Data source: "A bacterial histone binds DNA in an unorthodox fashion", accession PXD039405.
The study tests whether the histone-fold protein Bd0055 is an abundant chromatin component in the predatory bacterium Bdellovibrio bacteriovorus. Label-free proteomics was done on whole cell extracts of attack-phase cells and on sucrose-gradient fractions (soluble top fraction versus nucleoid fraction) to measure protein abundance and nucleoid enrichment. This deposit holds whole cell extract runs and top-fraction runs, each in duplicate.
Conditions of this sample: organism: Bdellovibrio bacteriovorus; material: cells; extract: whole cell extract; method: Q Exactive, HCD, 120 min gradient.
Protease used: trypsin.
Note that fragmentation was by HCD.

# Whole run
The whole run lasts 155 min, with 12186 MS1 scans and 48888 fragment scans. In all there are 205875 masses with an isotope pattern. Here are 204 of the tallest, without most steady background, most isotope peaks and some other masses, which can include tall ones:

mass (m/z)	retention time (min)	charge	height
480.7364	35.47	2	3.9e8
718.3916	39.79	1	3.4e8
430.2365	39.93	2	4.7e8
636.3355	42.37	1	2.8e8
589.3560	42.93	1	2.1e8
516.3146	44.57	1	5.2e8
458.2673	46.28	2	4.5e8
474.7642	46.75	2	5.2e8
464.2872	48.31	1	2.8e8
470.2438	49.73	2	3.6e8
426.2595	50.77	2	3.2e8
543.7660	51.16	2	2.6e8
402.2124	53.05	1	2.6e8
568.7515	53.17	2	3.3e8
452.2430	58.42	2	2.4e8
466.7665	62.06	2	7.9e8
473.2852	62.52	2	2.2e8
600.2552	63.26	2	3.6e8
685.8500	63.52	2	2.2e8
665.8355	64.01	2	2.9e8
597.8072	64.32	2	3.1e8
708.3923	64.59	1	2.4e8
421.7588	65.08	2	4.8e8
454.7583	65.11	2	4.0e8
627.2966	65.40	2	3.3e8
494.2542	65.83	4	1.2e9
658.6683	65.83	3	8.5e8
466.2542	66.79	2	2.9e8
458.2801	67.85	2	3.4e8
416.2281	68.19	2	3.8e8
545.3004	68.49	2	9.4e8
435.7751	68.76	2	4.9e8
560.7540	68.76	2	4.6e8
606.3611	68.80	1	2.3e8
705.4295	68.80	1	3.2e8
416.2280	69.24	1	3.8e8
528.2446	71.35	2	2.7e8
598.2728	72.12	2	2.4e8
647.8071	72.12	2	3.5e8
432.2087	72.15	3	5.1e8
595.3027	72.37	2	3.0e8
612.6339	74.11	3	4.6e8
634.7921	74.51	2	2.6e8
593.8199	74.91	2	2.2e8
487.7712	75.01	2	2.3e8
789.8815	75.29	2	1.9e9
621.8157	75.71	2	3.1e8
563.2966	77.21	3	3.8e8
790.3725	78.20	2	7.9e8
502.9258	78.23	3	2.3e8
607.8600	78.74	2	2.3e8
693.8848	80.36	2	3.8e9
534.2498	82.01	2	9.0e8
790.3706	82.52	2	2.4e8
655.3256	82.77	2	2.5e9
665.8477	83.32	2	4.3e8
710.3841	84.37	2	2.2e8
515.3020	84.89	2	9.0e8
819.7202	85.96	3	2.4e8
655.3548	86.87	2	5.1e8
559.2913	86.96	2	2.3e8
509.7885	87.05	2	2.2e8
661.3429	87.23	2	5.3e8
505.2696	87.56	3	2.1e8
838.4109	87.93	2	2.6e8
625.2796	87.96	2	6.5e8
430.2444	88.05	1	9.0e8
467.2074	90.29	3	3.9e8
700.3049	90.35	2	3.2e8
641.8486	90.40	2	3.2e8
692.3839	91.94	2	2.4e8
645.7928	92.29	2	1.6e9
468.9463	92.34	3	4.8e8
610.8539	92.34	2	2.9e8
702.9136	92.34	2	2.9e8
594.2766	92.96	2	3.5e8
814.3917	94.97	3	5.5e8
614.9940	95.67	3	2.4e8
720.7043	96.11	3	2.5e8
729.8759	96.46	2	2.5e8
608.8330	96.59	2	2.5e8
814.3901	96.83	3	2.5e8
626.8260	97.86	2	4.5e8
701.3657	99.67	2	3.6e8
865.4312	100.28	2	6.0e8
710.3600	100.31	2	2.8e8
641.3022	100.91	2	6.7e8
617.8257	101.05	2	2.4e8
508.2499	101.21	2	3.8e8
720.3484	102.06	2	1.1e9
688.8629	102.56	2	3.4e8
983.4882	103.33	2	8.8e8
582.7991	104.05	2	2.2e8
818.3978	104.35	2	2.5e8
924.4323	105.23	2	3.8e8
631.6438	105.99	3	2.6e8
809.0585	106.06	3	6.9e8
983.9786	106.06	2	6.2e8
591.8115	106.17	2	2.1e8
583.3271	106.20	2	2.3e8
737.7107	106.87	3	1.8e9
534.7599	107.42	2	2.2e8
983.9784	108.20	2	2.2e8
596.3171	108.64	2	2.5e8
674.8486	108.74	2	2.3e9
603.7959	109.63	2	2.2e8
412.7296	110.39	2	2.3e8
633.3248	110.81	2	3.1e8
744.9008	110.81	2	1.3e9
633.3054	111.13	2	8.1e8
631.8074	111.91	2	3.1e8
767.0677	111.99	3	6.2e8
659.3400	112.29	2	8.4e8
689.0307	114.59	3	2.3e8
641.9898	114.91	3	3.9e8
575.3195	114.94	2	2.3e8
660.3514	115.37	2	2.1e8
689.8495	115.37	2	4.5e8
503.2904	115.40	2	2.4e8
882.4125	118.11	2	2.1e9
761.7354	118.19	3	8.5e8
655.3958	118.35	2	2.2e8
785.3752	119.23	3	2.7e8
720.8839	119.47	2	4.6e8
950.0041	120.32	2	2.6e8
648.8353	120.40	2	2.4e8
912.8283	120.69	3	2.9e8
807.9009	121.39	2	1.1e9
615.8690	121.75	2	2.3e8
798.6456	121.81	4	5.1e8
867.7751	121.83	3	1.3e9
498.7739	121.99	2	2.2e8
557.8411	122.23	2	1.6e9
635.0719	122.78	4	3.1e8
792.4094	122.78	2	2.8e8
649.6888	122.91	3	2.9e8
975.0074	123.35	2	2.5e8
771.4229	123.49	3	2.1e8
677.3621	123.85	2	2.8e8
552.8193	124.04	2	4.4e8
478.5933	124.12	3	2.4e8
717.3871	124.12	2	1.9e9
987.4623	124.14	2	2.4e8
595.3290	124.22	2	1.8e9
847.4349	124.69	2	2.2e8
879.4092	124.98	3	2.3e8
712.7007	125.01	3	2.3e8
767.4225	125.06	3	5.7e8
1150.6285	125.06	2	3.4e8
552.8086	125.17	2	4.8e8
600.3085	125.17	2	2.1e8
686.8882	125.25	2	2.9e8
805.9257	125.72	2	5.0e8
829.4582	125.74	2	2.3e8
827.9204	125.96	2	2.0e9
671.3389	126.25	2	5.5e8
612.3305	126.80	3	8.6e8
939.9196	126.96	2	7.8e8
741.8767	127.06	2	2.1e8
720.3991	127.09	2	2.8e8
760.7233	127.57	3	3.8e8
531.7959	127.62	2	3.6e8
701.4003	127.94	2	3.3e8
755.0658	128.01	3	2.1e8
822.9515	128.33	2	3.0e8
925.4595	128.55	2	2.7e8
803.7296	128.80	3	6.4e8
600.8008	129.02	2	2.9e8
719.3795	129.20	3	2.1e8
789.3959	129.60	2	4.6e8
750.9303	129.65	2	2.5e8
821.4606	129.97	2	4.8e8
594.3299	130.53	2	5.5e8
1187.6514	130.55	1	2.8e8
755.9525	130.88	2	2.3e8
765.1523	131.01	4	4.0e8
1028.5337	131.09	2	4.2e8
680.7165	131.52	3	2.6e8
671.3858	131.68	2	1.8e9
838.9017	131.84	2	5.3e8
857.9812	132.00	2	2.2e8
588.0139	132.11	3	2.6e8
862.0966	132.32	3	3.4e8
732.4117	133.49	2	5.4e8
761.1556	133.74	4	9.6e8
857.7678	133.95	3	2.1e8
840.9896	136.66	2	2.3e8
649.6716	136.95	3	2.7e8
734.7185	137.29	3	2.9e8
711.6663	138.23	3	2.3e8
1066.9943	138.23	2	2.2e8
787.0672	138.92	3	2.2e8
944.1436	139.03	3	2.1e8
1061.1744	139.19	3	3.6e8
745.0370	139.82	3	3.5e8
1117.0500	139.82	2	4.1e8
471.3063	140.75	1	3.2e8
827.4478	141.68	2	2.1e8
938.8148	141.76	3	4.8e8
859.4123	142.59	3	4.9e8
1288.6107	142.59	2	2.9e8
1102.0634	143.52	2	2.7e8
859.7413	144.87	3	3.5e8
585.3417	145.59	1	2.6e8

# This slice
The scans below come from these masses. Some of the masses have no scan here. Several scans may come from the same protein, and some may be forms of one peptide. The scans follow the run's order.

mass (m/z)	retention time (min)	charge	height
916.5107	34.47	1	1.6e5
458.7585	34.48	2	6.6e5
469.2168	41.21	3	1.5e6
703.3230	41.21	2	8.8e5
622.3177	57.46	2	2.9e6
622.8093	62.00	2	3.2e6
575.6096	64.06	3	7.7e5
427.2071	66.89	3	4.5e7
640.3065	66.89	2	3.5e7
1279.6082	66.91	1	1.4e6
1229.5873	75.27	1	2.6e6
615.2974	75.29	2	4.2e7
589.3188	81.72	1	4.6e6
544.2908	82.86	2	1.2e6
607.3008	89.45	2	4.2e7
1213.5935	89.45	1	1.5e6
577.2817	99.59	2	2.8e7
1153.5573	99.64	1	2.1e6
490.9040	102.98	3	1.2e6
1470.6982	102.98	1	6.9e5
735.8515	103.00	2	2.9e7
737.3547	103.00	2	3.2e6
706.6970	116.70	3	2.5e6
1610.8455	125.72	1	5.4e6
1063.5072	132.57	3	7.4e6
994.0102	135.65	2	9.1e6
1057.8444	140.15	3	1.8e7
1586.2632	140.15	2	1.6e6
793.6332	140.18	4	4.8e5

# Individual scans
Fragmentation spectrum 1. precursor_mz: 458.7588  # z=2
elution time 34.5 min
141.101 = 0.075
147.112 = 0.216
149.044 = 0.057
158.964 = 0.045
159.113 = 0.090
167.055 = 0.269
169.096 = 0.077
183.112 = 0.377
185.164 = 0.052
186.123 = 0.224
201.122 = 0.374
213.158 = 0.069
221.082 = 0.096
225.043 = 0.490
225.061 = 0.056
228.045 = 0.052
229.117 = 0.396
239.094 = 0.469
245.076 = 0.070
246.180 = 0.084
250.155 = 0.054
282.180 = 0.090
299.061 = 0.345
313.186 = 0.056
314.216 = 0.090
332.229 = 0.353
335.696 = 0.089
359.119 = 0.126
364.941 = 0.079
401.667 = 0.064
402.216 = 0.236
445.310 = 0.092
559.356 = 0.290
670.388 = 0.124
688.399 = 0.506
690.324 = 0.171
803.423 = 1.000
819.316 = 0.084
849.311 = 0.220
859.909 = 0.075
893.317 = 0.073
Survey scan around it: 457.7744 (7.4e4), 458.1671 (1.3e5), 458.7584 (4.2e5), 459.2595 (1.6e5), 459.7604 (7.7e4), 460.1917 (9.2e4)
Assignments:
- y1 +K, 147.112
- y2 +K[Carbamidomethyl], 332.229
- y3 +L, 445.310
- y4 +N, 559.356
- y5 +E, 688.399
- y6 +D, 803.423
- y6^2+, 402.216
- b2 +LD, 229.117
- y2-H2O, 314.216
- y5-H2O, 670.388
- y5-H2O^2+, 335.696
- a2, 201.122
- internal-DE, 245.076
- internal-DEN, 359.119
Suggested sequence: LDENLK[Carbamidomethyl]K
Estimated confidence: 90%

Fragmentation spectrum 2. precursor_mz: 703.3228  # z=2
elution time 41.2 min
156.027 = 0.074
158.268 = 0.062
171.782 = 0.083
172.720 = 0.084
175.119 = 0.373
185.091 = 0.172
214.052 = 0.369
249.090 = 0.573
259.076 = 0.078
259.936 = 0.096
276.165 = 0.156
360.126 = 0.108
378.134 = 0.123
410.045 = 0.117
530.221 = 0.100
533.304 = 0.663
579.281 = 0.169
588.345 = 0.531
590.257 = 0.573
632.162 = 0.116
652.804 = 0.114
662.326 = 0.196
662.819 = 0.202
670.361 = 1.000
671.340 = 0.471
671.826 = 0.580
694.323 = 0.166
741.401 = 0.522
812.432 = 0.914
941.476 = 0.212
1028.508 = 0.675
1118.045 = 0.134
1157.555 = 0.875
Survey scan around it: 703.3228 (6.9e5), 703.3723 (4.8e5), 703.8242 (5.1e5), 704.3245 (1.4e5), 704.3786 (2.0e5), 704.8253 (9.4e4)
Assignments:
- y1 +R, 175.119
- y2 +T, 276.165
- y5 +GTV, 533.304
- y6 +H, 670.361
- y7 +A, 741.401
- y8 +A, 812.432
- y9 +E, 941.476
- y10 +S, 1028.508
- y11 +E, 1157.555
- y11^2+, 579.281
- y12^2+ +M[Oxidation], 652.804
- b2 +TM[Oxidation], 249.090
- b3 +E, 378.134
- b2-CH4SO, 185.091
- b3-H2O, 360.126
- precursor-H2O^2+, 694.323
Suggested sequence: TM[Oxidation]ESEAAHGTVTR
Estimated confidence: 99%

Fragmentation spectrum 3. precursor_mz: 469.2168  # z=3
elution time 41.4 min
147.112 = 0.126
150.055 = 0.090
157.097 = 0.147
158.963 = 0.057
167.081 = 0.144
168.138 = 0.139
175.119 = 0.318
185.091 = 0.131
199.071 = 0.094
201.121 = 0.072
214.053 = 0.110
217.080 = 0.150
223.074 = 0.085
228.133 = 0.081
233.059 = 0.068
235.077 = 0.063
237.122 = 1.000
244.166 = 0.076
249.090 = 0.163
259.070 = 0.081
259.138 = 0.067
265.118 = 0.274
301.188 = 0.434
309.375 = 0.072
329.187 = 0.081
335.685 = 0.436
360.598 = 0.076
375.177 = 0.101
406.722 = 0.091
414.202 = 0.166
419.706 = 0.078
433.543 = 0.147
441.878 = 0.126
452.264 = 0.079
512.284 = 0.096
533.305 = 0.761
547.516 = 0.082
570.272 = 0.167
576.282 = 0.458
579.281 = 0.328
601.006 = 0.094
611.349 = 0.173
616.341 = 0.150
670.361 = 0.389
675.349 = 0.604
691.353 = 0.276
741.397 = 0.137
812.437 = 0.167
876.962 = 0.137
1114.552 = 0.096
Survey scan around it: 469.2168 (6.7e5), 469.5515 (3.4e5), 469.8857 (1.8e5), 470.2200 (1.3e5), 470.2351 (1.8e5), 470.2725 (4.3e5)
Same neutral mass as scan 2, at another charge and at about the same time. Recurring here: that scan's b2, y1, y5, y6, y7, y8 and y11^2+.
Assignments:
- y1 +R, 175.119
- y5, 533.305
- y6 +H, 670.361
- y6^2+, 335.685
- y7 +A, 741.397
- y8 +A, 812.437
- y8^2+, 406.722
- y11^2+ +ESE, 579.281
- b2 +TM[Oxidation], 249.090
- y2-NH3, 259.138
- y11-H2O^2+, 570.272
- b2-CH4SO, 185.091
Suggested sequence: TM[Oxidation]ESEAAHGTVTR
Estimated confidence: 99%

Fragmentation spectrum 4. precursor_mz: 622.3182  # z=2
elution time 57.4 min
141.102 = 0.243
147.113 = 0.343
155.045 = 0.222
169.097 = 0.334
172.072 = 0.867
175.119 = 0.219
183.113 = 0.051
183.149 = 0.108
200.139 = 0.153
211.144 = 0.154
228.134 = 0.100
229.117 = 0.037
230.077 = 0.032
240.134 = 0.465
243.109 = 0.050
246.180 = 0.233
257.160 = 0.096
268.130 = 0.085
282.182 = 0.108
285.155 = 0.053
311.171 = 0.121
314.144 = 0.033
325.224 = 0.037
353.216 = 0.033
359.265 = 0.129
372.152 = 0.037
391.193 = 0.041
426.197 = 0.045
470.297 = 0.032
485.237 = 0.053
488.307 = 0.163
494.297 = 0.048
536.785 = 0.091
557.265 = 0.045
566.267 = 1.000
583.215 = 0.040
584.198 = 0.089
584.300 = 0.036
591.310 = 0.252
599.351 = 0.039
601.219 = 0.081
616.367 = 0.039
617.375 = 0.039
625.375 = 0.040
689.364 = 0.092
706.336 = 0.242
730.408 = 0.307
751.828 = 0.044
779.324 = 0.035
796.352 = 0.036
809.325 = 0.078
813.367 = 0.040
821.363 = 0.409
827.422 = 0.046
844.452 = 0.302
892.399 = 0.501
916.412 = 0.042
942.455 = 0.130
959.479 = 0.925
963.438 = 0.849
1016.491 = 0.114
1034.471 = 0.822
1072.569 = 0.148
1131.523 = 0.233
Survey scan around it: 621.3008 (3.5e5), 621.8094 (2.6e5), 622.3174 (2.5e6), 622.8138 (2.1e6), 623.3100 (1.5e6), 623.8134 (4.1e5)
Assignments:
- y1 +K, 147.113
- y2 +V, 246.180
- y3 +L, 359.265
- y4 +E, 488.307
- y5 +Q, 616.367
- y6 +N, 730.408
- y7 +N, 844.452
- y8 +D, 959.479
- y9 +L, 1072.569
- y9^2+, 536.785
- b2 +GN, 172.072
- b3 +L, 285.155
- y4-H2O, 470.297
- y7-NH3, 827.422
- y8-NH3, 942.455
- b2-NH3, 155.045
- b3-NH3, 268.130
- a3, 257.160
- internal-NQE, 372.152
- internal-NQEL, 485.237
Suggested sequence: GNLDNNQELVK
Estimated confidence: 99%
Likely also present: IPAAADDTVTDR/2 at m/z 622.81, with y1 175.119, b2 211.144, b3 282.182, b4 353.216, y3 391.193, y5 591.310, y6 706.336, y7 821.363, y8 892.399, y9 963.438, y10 1034.471, y11 1131.523

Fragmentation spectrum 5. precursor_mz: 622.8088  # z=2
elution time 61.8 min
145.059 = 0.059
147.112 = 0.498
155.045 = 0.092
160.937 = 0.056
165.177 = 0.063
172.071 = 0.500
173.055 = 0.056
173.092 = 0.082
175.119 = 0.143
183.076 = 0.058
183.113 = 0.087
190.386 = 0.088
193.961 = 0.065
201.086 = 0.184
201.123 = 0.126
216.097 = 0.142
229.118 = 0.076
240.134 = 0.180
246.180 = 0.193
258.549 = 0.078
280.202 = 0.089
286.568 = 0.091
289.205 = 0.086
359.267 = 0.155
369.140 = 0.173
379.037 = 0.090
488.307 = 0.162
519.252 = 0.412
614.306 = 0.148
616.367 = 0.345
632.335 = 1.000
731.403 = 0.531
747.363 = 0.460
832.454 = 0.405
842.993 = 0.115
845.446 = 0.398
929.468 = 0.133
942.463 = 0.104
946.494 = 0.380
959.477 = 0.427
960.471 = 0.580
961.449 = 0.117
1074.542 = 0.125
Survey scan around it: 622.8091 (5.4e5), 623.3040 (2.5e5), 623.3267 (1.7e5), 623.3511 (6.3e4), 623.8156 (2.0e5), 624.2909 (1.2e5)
Relative to scan 4, this peptide measures about 0.98 Da heavier. Shared peaks include scan 4's b2, y1, y2, y3, y4 and y5. Shifted by that mass: scan 4's y6 to 731.403, y7 to 845.446, y8 to 960.471.
Assignments:
- y1 +K, 147.112
- y2 +V, 246.180
- y3 +L, 359.267
- y4 +E, 488.307
- y5 +Q, 616.367
- y6 +N[Deamidated], 731.403
- y7 +N, 845.446
- y8 +D, 960.471
- b2 +GN, 172.071
- y8-H2O, 942.463
- b2-NH3, 155.045
- precursor-NH3^2+, 614.306
Suggested sequence: GNLDNN[Deamidated]QELVK
Estimated confidence: 85%
Not ruled out: GNLDN[Deamidated]NQELVK, probability 15%
Same sequence; the site is what is uncertain.

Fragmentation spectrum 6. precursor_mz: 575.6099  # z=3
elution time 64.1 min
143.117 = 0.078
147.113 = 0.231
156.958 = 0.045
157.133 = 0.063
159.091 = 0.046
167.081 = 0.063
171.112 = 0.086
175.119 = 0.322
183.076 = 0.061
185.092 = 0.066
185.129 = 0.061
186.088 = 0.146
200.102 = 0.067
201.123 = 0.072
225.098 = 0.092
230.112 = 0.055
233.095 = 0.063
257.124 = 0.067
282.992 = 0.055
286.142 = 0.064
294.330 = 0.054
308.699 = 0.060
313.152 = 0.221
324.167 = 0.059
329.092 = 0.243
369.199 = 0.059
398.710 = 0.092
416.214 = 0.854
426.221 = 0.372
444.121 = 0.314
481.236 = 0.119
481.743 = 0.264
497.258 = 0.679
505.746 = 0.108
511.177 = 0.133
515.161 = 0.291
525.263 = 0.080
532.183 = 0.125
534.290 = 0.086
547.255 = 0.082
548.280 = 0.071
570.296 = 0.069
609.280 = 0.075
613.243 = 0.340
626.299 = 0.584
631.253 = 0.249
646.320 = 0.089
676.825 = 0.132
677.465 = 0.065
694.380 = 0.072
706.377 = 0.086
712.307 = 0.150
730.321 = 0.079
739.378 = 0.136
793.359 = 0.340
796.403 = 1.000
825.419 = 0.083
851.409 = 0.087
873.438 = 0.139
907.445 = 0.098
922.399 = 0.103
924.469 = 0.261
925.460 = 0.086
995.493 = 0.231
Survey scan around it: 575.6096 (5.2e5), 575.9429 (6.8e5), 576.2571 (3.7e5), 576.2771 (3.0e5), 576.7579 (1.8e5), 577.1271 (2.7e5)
Assignments:
- y1 +R, 175.119
- y3 +GH, 369.199
- y4 +G, 426.221
- y5 +A, 497.258
- y6 +E, 626.299
- y7 +L, 739.378
- y8 +G, 796.403
- y8^2+, 398.710
- y9 +Q, 924.469
- y10 +A, 995.493
- b2 +QG, 186.088
- b5 +C[Carbamidomethyl]DA, 532.183
- b6 +V, 631.253
- b7 +V, 730.321
- y6-NH3, 609.280
- y9-NH3, 907.445
- b3-NH3, 329.092
- b4-NH3, 444.121
- b5-NH3, 515.161
- b6-H2O, 613.243
- b7-H2O, 712.307
- internal-AV-CO, 143.117
- internal-AV, 171.112
- internal-AQ, 200.102
- internal-AQG, 257.124
- internal-DAV, 286.142
Suggested sequence: QGC[Carbamidomethyl]DAVVAQGLEAGGHR
Estimated confidence: 99%
Likely also present: AGTEM[Oxidation]VMPGDK/2 at m/z 576.26, with y1 147.113, b3 230.112, y4 416.214, y5 547.255, y6 646.320, y7 793.359, y8 922.399

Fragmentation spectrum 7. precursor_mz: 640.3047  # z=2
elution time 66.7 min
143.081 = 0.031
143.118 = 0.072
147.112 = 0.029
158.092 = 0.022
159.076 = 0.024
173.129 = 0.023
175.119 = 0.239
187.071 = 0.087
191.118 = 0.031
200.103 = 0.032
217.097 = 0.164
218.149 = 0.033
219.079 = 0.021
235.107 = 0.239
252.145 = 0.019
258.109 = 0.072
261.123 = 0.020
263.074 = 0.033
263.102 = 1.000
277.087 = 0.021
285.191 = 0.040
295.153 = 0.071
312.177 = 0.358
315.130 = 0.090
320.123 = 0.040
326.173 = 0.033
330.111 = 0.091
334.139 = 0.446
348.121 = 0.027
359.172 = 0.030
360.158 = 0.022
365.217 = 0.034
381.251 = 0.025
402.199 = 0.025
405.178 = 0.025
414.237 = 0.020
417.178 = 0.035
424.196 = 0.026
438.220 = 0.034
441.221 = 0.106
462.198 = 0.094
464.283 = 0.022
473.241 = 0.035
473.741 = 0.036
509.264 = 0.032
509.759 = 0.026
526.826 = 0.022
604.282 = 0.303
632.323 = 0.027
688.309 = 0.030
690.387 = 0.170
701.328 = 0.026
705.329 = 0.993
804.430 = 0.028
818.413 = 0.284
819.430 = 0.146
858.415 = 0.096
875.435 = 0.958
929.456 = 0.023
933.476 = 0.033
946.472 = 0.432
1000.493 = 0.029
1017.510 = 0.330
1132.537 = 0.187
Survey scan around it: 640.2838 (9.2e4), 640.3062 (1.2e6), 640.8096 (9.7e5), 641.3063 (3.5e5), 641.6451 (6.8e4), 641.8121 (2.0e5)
Assignments:
- y1 +R, 175.119
- y2 +H, 312.177
- y3 +E, 441.221
- y4 +Y, 604.282
- y5 +T, 705.329
- y6 +I, 818.413
- y7 +G, 875.435
- y7^2+, 438.220
- y8 +A, 946.472
- y8^2+, 473.741
- y9 +A, 1017.510
- y10 +D, 1132.537
- b2 +FD, 263.102
- b3 +A, 334.139
- b4 +A, 405.178
- b5 +G, 462.198
- y1-NH3, 158.092
- y2-NH3, 295.153
- y3-NH3, 424.196
- y5-NH3, 688.309
- y7-NH3, 858.415
- a2, 235.107
- internal-AA, 143.081
- internal-DA-CO, 159.076
- internal-DA, 187.071
- internal-AAG, 200.103
- internal-DAA, 258.109
- internal-DAAG, 315.130
Suggested sequence: FDAAGITYEHR
Estimated confidence: 99%

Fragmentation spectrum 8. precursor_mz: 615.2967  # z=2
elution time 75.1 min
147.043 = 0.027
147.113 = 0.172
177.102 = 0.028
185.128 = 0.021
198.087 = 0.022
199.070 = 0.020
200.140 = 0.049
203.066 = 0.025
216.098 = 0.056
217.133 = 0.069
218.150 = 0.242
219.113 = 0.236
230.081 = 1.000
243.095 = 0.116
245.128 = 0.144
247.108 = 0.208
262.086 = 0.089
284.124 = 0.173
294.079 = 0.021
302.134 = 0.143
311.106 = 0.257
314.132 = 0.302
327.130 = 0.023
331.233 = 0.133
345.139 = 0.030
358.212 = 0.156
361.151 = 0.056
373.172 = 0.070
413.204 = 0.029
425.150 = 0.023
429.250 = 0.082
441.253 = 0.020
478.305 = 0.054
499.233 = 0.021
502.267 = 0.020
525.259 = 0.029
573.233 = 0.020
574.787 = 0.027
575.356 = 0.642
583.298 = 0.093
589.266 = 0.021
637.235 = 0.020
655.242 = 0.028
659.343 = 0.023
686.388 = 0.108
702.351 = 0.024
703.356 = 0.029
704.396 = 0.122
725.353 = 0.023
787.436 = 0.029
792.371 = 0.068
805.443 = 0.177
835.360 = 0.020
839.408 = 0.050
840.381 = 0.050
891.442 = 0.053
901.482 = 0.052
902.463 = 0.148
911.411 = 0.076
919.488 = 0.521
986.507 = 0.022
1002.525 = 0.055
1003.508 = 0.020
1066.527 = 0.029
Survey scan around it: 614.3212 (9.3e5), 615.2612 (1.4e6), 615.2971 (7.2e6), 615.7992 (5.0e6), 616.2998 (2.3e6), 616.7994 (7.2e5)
Assignments:
- y1 +K, 147.113
- y2 +A, 218.150
- y3 +L, 331.233
- y4 +F, 478.305
- y5 +P, 575.356
- y6 +E, 704.396
- y7 +T, 805.443
- y8 +N, 919.488
- y9 +M[Oxidation], 1066.527
- b2 +YM[Oxidation], 311.106
- b3 +N, 425.150
- b5 +TE, 655.242
- y2-H2O, 200.140
- y6-H2O, 686.388
- y7-H2O, 787.436
- y8-H2O, 901.482
- y8-NH3, 902.463
- y9-CH4SO, 1002.525
- y9-NH3^2+, 525.259
- b2-CH4SO, 247.108
- b3-CH4SO, 361.151
- b5-H2O, 637.235
- b7-CH4SO, 835.360
- precursor-CH4SO^2+, 583.298
- internal-LA, 185.128
- internal-NT-H2O, 198.087
- internal-NT, 216.098
- internal-PF-CO, 217.133
- internal-PF, 245.128
- internal-M[Oxidation]N, 262.086
- internal-NTE-H2O, 327.130
- internal-NTE, 345.139
- internal-PFL, 358.212
- internal-PFLA, 429.250
Suggested sequence: YM[Oxidation]NTEPFLAK
Estimated confidence: 99%

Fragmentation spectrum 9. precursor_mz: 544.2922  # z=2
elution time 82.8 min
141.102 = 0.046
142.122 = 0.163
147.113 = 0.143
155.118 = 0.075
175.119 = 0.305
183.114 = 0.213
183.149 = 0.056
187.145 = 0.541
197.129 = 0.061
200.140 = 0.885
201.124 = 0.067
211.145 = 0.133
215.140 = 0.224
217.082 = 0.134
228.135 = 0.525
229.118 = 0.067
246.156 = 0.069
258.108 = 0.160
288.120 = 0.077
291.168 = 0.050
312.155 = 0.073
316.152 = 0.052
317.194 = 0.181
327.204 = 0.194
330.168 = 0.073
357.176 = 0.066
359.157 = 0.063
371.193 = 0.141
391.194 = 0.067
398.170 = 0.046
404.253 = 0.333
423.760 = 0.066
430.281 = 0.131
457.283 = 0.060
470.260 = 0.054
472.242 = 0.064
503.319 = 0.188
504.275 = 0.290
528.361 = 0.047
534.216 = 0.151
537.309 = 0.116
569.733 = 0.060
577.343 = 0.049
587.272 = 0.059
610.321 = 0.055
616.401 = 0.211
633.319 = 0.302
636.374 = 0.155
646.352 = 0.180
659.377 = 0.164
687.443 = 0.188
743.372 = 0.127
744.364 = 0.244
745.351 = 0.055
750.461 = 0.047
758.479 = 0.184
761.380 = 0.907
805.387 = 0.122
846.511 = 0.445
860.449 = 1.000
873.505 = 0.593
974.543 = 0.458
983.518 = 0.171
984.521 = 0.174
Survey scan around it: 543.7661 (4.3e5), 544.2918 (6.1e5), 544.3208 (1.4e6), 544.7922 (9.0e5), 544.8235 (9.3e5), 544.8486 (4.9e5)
Assignments:
- y1 +R, 175.119
- y3 +SE, 391.194
- y4 +I, 504.275
- y5 +E, 633.319
- y6 +Q, 761.380
- y7 +V, 860.449
- b2 +NL, 228.135
- b3 +V, 327.204
- y6-H2O, 743.372
- a2, 200.140
- internal-VQE, 357.176
- internal-QEI, 371.193
- internal-LVQE, 470.260
Suggested sequence: NLVQEISER
Estimated confidence: 99%
Likely also present: ITDAALVSAVK/2 at m/z 544.32, with y1 147.113, b2 215.140, b3 330.168, y4 404.253, b5 472.242, y5 503.319, y6 616.401, y7 687.443, y8 758.479, y9 873.505

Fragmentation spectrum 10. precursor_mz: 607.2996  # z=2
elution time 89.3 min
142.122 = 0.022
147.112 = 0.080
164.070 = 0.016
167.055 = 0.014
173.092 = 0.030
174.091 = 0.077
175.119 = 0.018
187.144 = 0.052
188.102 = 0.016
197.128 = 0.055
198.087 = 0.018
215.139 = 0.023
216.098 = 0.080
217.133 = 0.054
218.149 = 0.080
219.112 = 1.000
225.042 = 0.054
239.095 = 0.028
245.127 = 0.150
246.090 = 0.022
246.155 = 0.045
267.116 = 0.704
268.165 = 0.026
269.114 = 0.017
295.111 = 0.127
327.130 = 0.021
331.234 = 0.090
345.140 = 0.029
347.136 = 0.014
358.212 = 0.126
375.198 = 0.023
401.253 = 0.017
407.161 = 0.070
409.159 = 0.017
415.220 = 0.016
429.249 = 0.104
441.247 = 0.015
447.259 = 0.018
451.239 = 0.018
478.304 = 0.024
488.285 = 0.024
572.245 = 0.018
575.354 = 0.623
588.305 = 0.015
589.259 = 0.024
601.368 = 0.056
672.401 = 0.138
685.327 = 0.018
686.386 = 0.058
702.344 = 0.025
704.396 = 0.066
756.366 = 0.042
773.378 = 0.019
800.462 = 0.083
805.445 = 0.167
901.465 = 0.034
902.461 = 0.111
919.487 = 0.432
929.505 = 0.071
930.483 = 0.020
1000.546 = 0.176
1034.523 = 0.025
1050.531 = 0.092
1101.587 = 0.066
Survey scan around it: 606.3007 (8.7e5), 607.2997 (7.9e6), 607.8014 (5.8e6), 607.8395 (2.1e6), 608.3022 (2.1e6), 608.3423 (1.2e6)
Relative to scan 8, this peptide measures about 15.99 Da lighter. Recurring here: that scan's y1, y2, y3, y4, y5, y6, y7 and y8. Moved by the same mass: that scan's b2 to 295.111, y9 to 1050.531.
Assignments:
- y1 +K, 147.112
- y2 +A, 218.149
- y3 +L, 331.234
- y4 +F, 478.304
- y5 +P, 575.354
- y6 +E, 704.396
- y7 +T, 805.445
- y8 +N, 919.487
- y9 +M, 1050.531
- b2 +YM, 295.111
- y6-H2O, 686.386
- y8-NH3, 902.461
- y8-H2O^2+, 451.239
- a2, 267.116
- internal-NT-CO, 188.102
- internal-NT-H2O, 198.087
- internal-NT, 216.098
- internal-PF-CO, 217.133
- internal-PF, 245.127
- internal-MN, 246.090
- internal-NTE-H2O, 327.130
- internal-NTE, 345.140
- internal-MNT, 347.136
- internal-PFL, 358.212
- internal-PFLA, 429.249
Suggested sequence: YMNTEPFLAK
Estimated confidence: 99%

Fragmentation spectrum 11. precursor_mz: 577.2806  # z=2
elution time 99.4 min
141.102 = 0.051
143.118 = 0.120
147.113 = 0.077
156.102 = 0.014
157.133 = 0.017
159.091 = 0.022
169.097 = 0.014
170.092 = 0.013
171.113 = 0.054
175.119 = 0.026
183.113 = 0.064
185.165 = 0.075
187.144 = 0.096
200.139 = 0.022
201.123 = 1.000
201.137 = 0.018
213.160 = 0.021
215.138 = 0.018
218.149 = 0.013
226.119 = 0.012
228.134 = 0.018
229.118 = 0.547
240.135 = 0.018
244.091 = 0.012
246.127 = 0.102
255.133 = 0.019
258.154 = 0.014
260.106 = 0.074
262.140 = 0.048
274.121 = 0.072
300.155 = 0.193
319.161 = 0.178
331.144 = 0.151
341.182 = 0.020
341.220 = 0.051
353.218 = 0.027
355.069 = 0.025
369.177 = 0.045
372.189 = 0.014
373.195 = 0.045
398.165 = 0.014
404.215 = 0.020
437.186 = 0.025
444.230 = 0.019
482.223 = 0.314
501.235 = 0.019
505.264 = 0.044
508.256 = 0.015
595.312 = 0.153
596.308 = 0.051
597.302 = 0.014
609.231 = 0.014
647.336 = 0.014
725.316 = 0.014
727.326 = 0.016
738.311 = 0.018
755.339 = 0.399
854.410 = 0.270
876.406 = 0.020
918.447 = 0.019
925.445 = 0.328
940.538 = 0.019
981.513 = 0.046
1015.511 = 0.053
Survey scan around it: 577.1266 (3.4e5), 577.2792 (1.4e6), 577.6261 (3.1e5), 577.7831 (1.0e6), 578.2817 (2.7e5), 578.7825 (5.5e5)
Assignments:
- y1 +K, 147.113
- y2 +D, 262.140
- y3 +G, 319.161
- y4 +Y, 482.223
- y5 +I, 595.312
- y6 +C[Carbamidomethyl], 755.339
- y7 +V, 854.410
- y8 +A, 925.445
- b2 +DL, 229.118
- b3 +A, 300.155
- y6-NH3, 738.311
- a2, 201.123
- internal-AV-CO, 143.118
- internal-AV, 171.113
- internal-C[Carbamidomethyl]I-CO, 246.127
- internal-VC[Carbamidomethyl], 260.106
- internal-C[Carbamidomethyl]I, 274.121
- internal-AVC[Carbamidomethyl], 331.144
- internal-C[Carbamidomethyl]IY, 437.186
- internal-LAVC[Carbamidomethyl], 444.230
Suggested sequence: DLAVC[Carbamidomethyl]IYGDK
Estimated confidence: 99%

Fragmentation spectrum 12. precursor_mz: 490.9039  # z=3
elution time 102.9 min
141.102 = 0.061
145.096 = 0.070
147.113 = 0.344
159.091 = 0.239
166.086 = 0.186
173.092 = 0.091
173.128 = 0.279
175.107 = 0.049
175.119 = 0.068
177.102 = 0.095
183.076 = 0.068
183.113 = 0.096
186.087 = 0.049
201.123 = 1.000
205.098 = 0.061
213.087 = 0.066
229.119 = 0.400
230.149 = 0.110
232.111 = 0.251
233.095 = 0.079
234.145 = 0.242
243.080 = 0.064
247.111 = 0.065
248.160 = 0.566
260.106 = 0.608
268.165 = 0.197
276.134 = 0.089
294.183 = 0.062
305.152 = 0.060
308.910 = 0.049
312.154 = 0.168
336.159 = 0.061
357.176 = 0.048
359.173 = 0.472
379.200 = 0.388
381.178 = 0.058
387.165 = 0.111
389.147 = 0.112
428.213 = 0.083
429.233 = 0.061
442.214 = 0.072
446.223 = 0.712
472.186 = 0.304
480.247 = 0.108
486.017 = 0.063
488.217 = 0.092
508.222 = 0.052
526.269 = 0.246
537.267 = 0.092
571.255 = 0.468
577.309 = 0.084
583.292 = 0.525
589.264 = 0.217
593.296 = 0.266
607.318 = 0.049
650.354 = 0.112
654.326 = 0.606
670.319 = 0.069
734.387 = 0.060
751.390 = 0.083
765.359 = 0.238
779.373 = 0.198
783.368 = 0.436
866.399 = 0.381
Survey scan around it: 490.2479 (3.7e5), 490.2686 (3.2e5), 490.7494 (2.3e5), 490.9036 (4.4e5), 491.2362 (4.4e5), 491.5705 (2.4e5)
Assignments:
- y1 +K, 147.113
- y2 +T, 248.160
- y3 +M, 379.200
- y4 +F, 526.269
- y5 +G, 583.292
- y6 +A, 654.326
- y7 +E, 783.368
- b2 +VC[Carbamidomethyl], 260.106
- b3 +V, 359.173
- b4 +E, 488.217
- b5 +T, 589.264
- y2-H2O, 230.149
- y7-H2O, 765.359
- b5-H2O, 571.255
- b6-H2O, 670.319
- a2, 232.111
- internal-TV-CO, 173.128
- internal-GF-CO, 177.102
- internal-TV-H2O, 183.113
- internal-TV, 201.123
- internal-GF, 205.098
- internal-VE, 229.119
- internal-MT, 233.095
- internal-AGF, 276.134
- internal-VEAG, 357.176
- internal-C[Carbamidomethyl]VE, 389.147
- internal-VETV, 429.233
Suggested sequence: VC[Carbamidomethyl]VETVEAGFMTK
Estimated confidence: 99%

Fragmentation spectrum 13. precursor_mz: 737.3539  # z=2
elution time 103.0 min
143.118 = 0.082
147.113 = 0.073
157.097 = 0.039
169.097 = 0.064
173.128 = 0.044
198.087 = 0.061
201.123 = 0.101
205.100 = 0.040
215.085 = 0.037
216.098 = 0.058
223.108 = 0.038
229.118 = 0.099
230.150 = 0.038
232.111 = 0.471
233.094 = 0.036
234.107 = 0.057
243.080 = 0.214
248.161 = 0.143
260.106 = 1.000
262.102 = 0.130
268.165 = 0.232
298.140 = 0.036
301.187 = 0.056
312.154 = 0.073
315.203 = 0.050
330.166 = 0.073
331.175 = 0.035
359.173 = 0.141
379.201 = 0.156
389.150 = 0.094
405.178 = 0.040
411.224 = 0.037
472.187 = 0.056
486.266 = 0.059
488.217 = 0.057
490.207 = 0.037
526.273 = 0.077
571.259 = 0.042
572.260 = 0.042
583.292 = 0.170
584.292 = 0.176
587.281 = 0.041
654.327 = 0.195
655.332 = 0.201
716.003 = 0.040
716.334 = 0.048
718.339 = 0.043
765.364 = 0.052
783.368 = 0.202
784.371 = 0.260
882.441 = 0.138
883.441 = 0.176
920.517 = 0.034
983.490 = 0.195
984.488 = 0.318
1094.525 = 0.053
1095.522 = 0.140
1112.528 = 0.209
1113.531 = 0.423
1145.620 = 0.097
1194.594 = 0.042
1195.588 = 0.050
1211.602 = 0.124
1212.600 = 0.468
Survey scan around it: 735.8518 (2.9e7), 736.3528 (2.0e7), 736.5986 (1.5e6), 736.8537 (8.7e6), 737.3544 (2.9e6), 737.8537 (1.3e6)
Assignments:
- y1 +K, 147.113
- y2 +T, 248.161
- y3 +M, 379.201
- y4 +F, 526.273
- y5 +G, 583.292
- y6 +A, 654.327
- y7 +E, 783.368
- y8 +V, 882.441
- y9 +T, 983.490
- y10 +E, 1112.528
- y11 +V, 1211.602
- b2 +VC[Carbamidomethyl], 260.106
- b3 +V, 359.173
- b4 +E, 488.217
- y2-H2O, 230.150
- y7-H2O, 765.364
- y10-H2O, 1094.525
- b5-H2O, 571.259
- a2, 232.111
- internal-TV-CO, 173.128
- internal-TV, 201.123
- internal-MT-CO, 205.100
- internal-MT-H2O, 215.085
- internal-VE, 229.118
- internal-MT, 233.094
- internal-VET-H2O, 312.154
- internal-VET, 330.166
- internal-C[Carbamidomethyl]VE, 389.150
- internal-EAGF, 405.178
- b5-H2O iso1, 572.260
- y5 iso1, 584.292
- y6 iso1, 655.332
- y7 iso1, 784.371
- y8 iso1, 883.441
- y9 iso1, 984.488
- y10-H2O iso1, 1095.522
- y10 iso1, 1113.531
- y11 iso1, 1212.600
Suggested sequence: VC[Carbamidomethyl]VETVEAGFMTK at M+3
Estimated confidence: 99%

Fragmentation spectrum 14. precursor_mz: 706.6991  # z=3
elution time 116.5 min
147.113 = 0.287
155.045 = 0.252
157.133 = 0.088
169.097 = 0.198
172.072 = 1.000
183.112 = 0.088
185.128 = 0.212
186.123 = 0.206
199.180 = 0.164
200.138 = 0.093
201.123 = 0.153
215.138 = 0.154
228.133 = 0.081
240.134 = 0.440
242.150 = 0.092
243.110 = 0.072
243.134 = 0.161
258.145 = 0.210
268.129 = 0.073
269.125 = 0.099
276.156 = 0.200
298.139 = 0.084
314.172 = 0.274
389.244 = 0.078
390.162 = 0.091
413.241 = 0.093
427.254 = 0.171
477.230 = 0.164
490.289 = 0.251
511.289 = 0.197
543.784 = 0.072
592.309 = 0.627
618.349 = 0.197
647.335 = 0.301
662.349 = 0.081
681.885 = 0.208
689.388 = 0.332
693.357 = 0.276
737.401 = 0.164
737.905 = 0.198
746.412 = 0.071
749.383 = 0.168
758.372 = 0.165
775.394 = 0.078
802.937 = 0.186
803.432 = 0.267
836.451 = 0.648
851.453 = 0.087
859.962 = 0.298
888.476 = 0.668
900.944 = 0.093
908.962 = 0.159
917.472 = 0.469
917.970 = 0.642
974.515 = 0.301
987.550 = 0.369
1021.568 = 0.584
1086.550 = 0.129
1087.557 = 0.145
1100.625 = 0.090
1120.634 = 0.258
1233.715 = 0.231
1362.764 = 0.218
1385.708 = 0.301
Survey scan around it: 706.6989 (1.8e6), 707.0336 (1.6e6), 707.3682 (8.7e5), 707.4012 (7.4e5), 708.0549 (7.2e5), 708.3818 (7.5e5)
Against scan 4, the neutral mass is about 874.45 Da heavier. Recurring here: scan 4's b2 and y1. Shifted by that mass: that scan's y2 to 1120.634 (y9 here), y3 to 1233.715 (y10 here), y4 to 1362.764 (y11 here).
Assignments:
- y1 +K, 147.113
- y2 +E, 276.156
- y3 +L, 389.244
- y4 +T, 490.289
- y5 +Q, 618.349
- y6 +A, 689.388
- y7 +F, 836.451
- y8 +K[Carbamidomethyl], 1021.568
- y8^2+, 511.289
- y9 +V, 1120.634
- y10 +L, 1233.715
- y11 +E, 1362.764
- y11^2+, 681.885
- y13^2+ +NQ, 802.937
- y14^2+ +N, 859.962
- y15^2+ +D, 917.472
- b2 +GN, 172.072
- y2-H2O, 258.145
- y12-NH3^2+, 737.401
- y14-NH3^2+, 851.453
- y15-NH3^2+, 908.962
- b2-NH3, 155.045
- b3-NH3, 268.129
- internal-NL-CO, 200.138
- internal-TL, 215.138
- internal-NL, 228.133
- internal-NQ, 243.110
- internal-EL, 243.134
- y12-NH3^2+ iso1, 737.905
- y13^2+ iso1, 803.432
- y15^2+ iso1, 917.970
Suggested sequence: GNLDNNQELVK[Carbamidomethyl]FAQTLEK
Estimated confidence: 90%

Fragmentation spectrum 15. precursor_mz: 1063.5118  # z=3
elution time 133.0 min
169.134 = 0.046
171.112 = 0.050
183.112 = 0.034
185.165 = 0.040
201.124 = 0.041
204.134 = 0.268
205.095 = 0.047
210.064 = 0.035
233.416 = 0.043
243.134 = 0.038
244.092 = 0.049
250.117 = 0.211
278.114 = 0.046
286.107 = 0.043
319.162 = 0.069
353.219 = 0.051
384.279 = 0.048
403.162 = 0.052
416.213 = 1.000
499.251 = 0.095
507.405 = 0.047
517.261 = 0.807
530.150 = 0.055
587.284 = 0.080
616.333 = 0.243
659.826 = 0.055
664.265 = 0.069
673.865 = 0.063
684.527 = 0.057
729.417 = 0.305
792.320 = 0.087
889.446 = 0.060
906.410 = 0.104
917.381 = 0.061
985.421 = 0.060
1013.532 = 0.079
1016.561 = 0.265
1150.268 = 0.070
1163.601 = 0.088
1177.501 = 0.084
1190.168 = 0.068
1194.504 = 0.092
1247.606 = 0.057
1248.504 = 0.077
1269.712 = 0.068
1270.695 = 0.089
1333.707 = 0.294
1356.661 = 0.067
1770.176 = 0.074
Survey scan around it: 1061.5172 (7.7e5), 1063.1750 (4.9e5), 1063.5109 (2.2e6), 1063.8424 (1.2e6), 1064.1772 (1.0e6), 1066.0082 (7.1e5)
Assignments:
- y2 +GK, 204.134
- y3 +D, 319.162
- y4 +P, 416.213
- y5 +T, 517.261
- y6 +V, 616.333
- y7 +L, 729.417
- y10 +TSV, 1016.561
- y11 +M[Oxidation], 1163.601
- y13 +GL, 1333.707
- b2 +NY, 278.114
- b6, 664.265
- b7 +Q, 792.320
- b11, 1194.504
- y5-H2O, 499.251
- y13-CH4SO, 1269.712
- y18-NH3^2+, 889.446
- b12-NH3, 1248.504
- a2, 250.117
- internal-VA, 171.112
- internal-TV-H2O, 183.112
- internal-TV, 201.124
Suggested sequence: NYDGDVQSDTVAQGFGSLGLM[Oxidation]TSVLVTPDGK at M+1
Estimated confidence: 90%

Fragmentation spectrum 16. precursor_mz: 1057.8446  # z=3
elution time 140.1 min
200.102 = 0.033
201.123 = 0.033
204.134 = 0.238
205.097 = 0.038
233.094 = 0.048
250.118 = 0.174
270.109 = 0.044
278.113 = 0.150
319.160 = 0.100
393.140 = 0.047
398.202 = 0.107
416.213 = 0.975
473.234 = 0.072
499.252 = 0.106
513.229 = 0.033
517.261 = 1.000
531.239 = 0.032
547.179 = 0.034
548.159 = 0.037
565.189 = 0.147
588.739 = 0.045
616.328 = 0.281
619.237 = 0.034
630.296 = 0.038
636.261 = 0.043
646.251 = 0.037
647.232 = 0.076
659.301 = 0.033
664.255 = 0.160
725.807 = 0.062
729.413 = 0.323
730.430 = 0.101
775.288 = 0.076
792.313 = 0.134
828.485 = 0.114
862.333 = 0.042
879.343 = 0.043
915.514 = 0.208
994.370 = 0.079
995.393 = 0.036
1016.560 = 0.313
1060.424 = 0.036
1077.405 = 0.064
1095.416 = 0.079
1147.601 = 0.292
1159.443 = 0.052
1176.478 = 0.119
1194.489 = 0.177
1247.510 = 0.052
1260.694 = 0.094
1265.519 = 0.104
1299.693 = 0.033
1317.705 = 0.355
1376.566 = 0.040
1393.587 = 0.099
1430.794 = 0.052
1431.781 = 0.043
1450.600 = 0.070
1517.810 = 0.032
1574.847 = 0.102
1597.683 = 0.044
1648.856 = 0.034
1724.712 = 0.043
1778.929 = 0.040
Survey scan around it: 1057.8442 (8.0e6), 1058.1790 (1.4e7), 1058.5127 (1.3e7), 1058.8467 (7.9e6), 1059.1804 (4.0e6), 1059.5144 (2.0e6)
Assignments:
- y2 +GK, 204.134
- y3 +D, 319.160
- y4 +P, 416.213
- y5 +T, 517.261
- y6 +V, 616.328
- y7 +L, 729.413
- y8 +V, 828.485
- y9 +S, 915.514
- y10 +T, 1016.560
- y11 +M, 1147.601
- y12 +L, 1260.694
- y13 +G, 1317.705
- y14 +L, 1430.794
- y15 +S, 1517.810
- y16 +G, 1574.847
- y18 +GF, 1778.929
- b2 +NY, 278.113
- b3 +D, 393.140
- b5 +GD, 565.189
- b6 +V, 664.255
- b7 +Q, 792.313
- b8 +S, 879.343
- b9 +D, 994.370
- b10 +T, 1095.416
- b11 +V, 1194.489
- b12 +A, 1265.519
- b13 +Q, 1393.587
- b14 +G, 1450.600
- b15 +F, 1597.683
- y4-H2O, 398.202
- y5-H2O, 499.252
- y13-H2O, 1299.693
- b5-H2O, 547.179
- b5-NH3, 548.159
- b6-H2O, 646.251
- b6-NH3, 647.232
- b7-NH3, 775.288
- b10-H2O, 1077.405
- b11-H2O, 1176.478
- b12-H2O, 1247.510
- b13-NH3, 1376.566
- b17-NH3, 1724.712
- a2, 250.118
- a6, 636.261
- internal-AQ, 200.102
- internal-TV, 201.123
- internal-GF, 205.097
- internal-MT, 233.094
- internal-PDG, 270.109
Suggested sequence: NYDGDVQSDTVAQGFGSLGLMTSVLVTPDGK
Estimated confidence: 99%

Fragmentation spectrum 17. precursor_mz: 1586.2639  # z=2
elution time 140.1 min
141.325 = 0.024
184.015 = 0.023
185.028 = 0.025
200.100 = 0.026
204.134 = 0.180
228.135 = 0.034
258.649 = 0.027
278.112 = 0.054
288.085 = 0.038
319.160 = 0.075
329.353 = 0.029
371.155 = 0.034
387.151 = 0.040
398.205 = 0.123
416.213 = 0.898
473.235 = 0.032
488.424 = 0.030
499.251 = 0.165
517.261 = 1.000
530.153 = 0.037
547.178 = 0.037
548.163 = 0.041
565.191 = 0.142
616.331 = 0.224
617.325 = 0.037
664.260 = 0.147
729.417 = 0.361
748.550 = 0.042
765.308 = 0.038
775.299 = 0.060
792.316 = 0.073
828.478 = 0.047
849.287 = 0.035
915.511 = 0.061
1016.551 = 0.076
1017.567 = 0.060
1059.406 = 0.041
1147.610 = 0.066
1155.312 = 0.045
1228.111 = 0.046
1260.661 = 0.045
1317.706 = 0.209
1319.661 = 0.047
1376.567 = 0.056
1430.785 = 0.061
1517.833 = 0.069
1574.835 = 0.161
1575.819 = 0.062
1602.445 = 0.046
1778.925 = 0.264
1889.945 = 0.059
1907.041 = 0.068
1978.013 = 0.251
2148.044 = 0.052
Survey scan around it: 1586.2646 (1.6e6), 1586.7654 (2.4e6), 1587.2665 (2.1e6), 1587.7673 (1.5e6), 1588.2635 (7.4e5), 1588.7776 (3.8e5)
The same neutral mass as scan 16, in a different charge state and at about the same time. The peaks in common include that scan's y9, y10, y11, y13, y14, y15, y16 and y18.
Assignments:
- y2 +GK, 204.134
- y3 +D, 319.160
- y4 +P, 416.213
- y5 +T, 517.261
- y6 +V, 616.331
- y7 +L, 729.417
- y8 +V, 828.478
- y9 +S, 915.511
- y10 +T, 1016.551
- y11 +M, 1147.610
- y13 +GL, 1317.706
- y14 +L, 1430.785
- y15 +S, 1517.833
- y16 +G, 1574.835
- y18 +GF, 1778.925
- y20 +AQ, 1978.013
- b2 +NY, 278.112
- b5 +DGD, 565.191
- b6 +V, 664.260
- b7 +Q, 792.316
- y4-H2O, 398.205
- y5-H2O, 499.251
- y19-NH3, 1889.945
- b5-H2O, 547.178
- b5-NH3, 548.163
- b7-NH3, 775.299
- b13-NH3, 1376.567
- internal-VQ, 228.135
- internal-TPDG, 371.155
- internal-DGDV, 387.151
Suggested sequence: NYDGDVQSDTVAQGFGSLGLMTSVLVTPDGK
Estimated confidence: 99%

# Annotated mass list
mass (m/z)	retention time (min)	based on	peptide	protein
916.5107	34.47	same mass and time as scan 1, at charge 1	LDENLK[Carbamidomethyl]K	icdA
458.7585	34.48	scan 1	LDENLK[Carbamidomethyl]K	icdA
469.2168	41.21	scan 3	TM[Oxidation]ESEAAHGTVTR	icdA
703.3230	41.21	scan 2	TM[Oxidation]ESEAAHGTVTR	icdA
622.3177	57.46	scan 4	GNLDNNQELVK	icdA
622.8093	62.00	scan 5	GNLDNN[Deamidated]QELVK (site uncertain)	icdA
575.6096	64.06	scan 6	QGC[Carbamidomethyl]DAVVAQGLEAGGHR	Nitronate monooxygenase (Q6MQA5)
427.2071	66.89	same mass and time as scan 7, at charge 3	FDAAGITYEHR	icdA
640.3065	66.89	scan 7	FDAAGITYEHR	icdA
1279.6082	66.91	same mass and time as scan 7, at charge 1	FDAAGITYEHR	icdA
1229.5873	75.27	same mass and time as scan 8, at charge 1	YM[Oxidation]NTEPFLAK	icdA
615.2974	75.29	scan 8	YM[Oxidation]NTEPFLAK	icdA
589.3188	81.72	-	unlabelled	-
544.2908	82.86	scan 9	NLVQEISER	Nitronate monooxygenase (Q6MQA5)
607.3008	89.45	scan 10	YMNTEPFLAK	icdA
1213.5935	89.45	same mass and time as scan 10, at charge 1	YMNTEPFLAK	icdA
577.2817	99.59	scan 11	DLAVC[Carbamidomethyl]IYGDK	icdA
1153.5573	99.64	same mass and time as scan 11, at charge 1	DLAVC[Carbamidomethyl]IYGDK	icdA
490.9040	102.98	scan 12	VC[Carbamidomethyl]VETVEAGFMTK	icdA
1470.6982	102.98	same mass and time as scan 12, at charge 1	VC[Carbamidomethyl]VETVEAGFMTK	icdA
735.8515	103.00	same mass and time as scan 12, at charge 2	VC[Carbamidomethyl]VETVEAGFMTK	icdA
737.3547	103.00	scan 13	VC[Carbamidomethyl]VETVEAGFMTK at M+3	icdA
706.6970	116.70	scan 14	GNLDNNQELVK[Carbamidomethyl]FAQTLEK	icdA
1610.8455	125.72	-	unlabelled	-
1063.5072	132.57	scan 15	NYDGDVQSDTVAQGFGSLGLM[Oxidation]TSVLVTPDGK at M+1	icdA
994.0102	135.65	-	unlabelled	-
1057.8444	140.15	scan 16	NYDGDVQSDTVAQGFGSLGLMTSVLVTPDGK	icdA
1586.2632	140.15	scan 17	NYDGDVQSDTVAQGFGSLGLMTSVLVTPDGK	icdA
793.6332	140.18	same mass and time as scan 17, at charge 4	NYDGDVQSDTVAQGFGSLGLMTSVLVTPDGK	icdA

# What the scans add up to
- Scans 1, 2, 3, 4, 5, 7, 8, 10, 11, 12, 13, 14, 15, 16 and 17: 9 peptides of Isocitrate dehydrogenase [NADP] (icdA, Q6MH39). These scans cover residues 238-248, 270-313, 343-383 and 389-405 of its 409 residues.
- Scans 6 and 9: 2 peptides of Nitronate monooxygenase (Bd0573, Q6MQA5). These scans cover residues 164-180 and 195-203 of its 341 residues.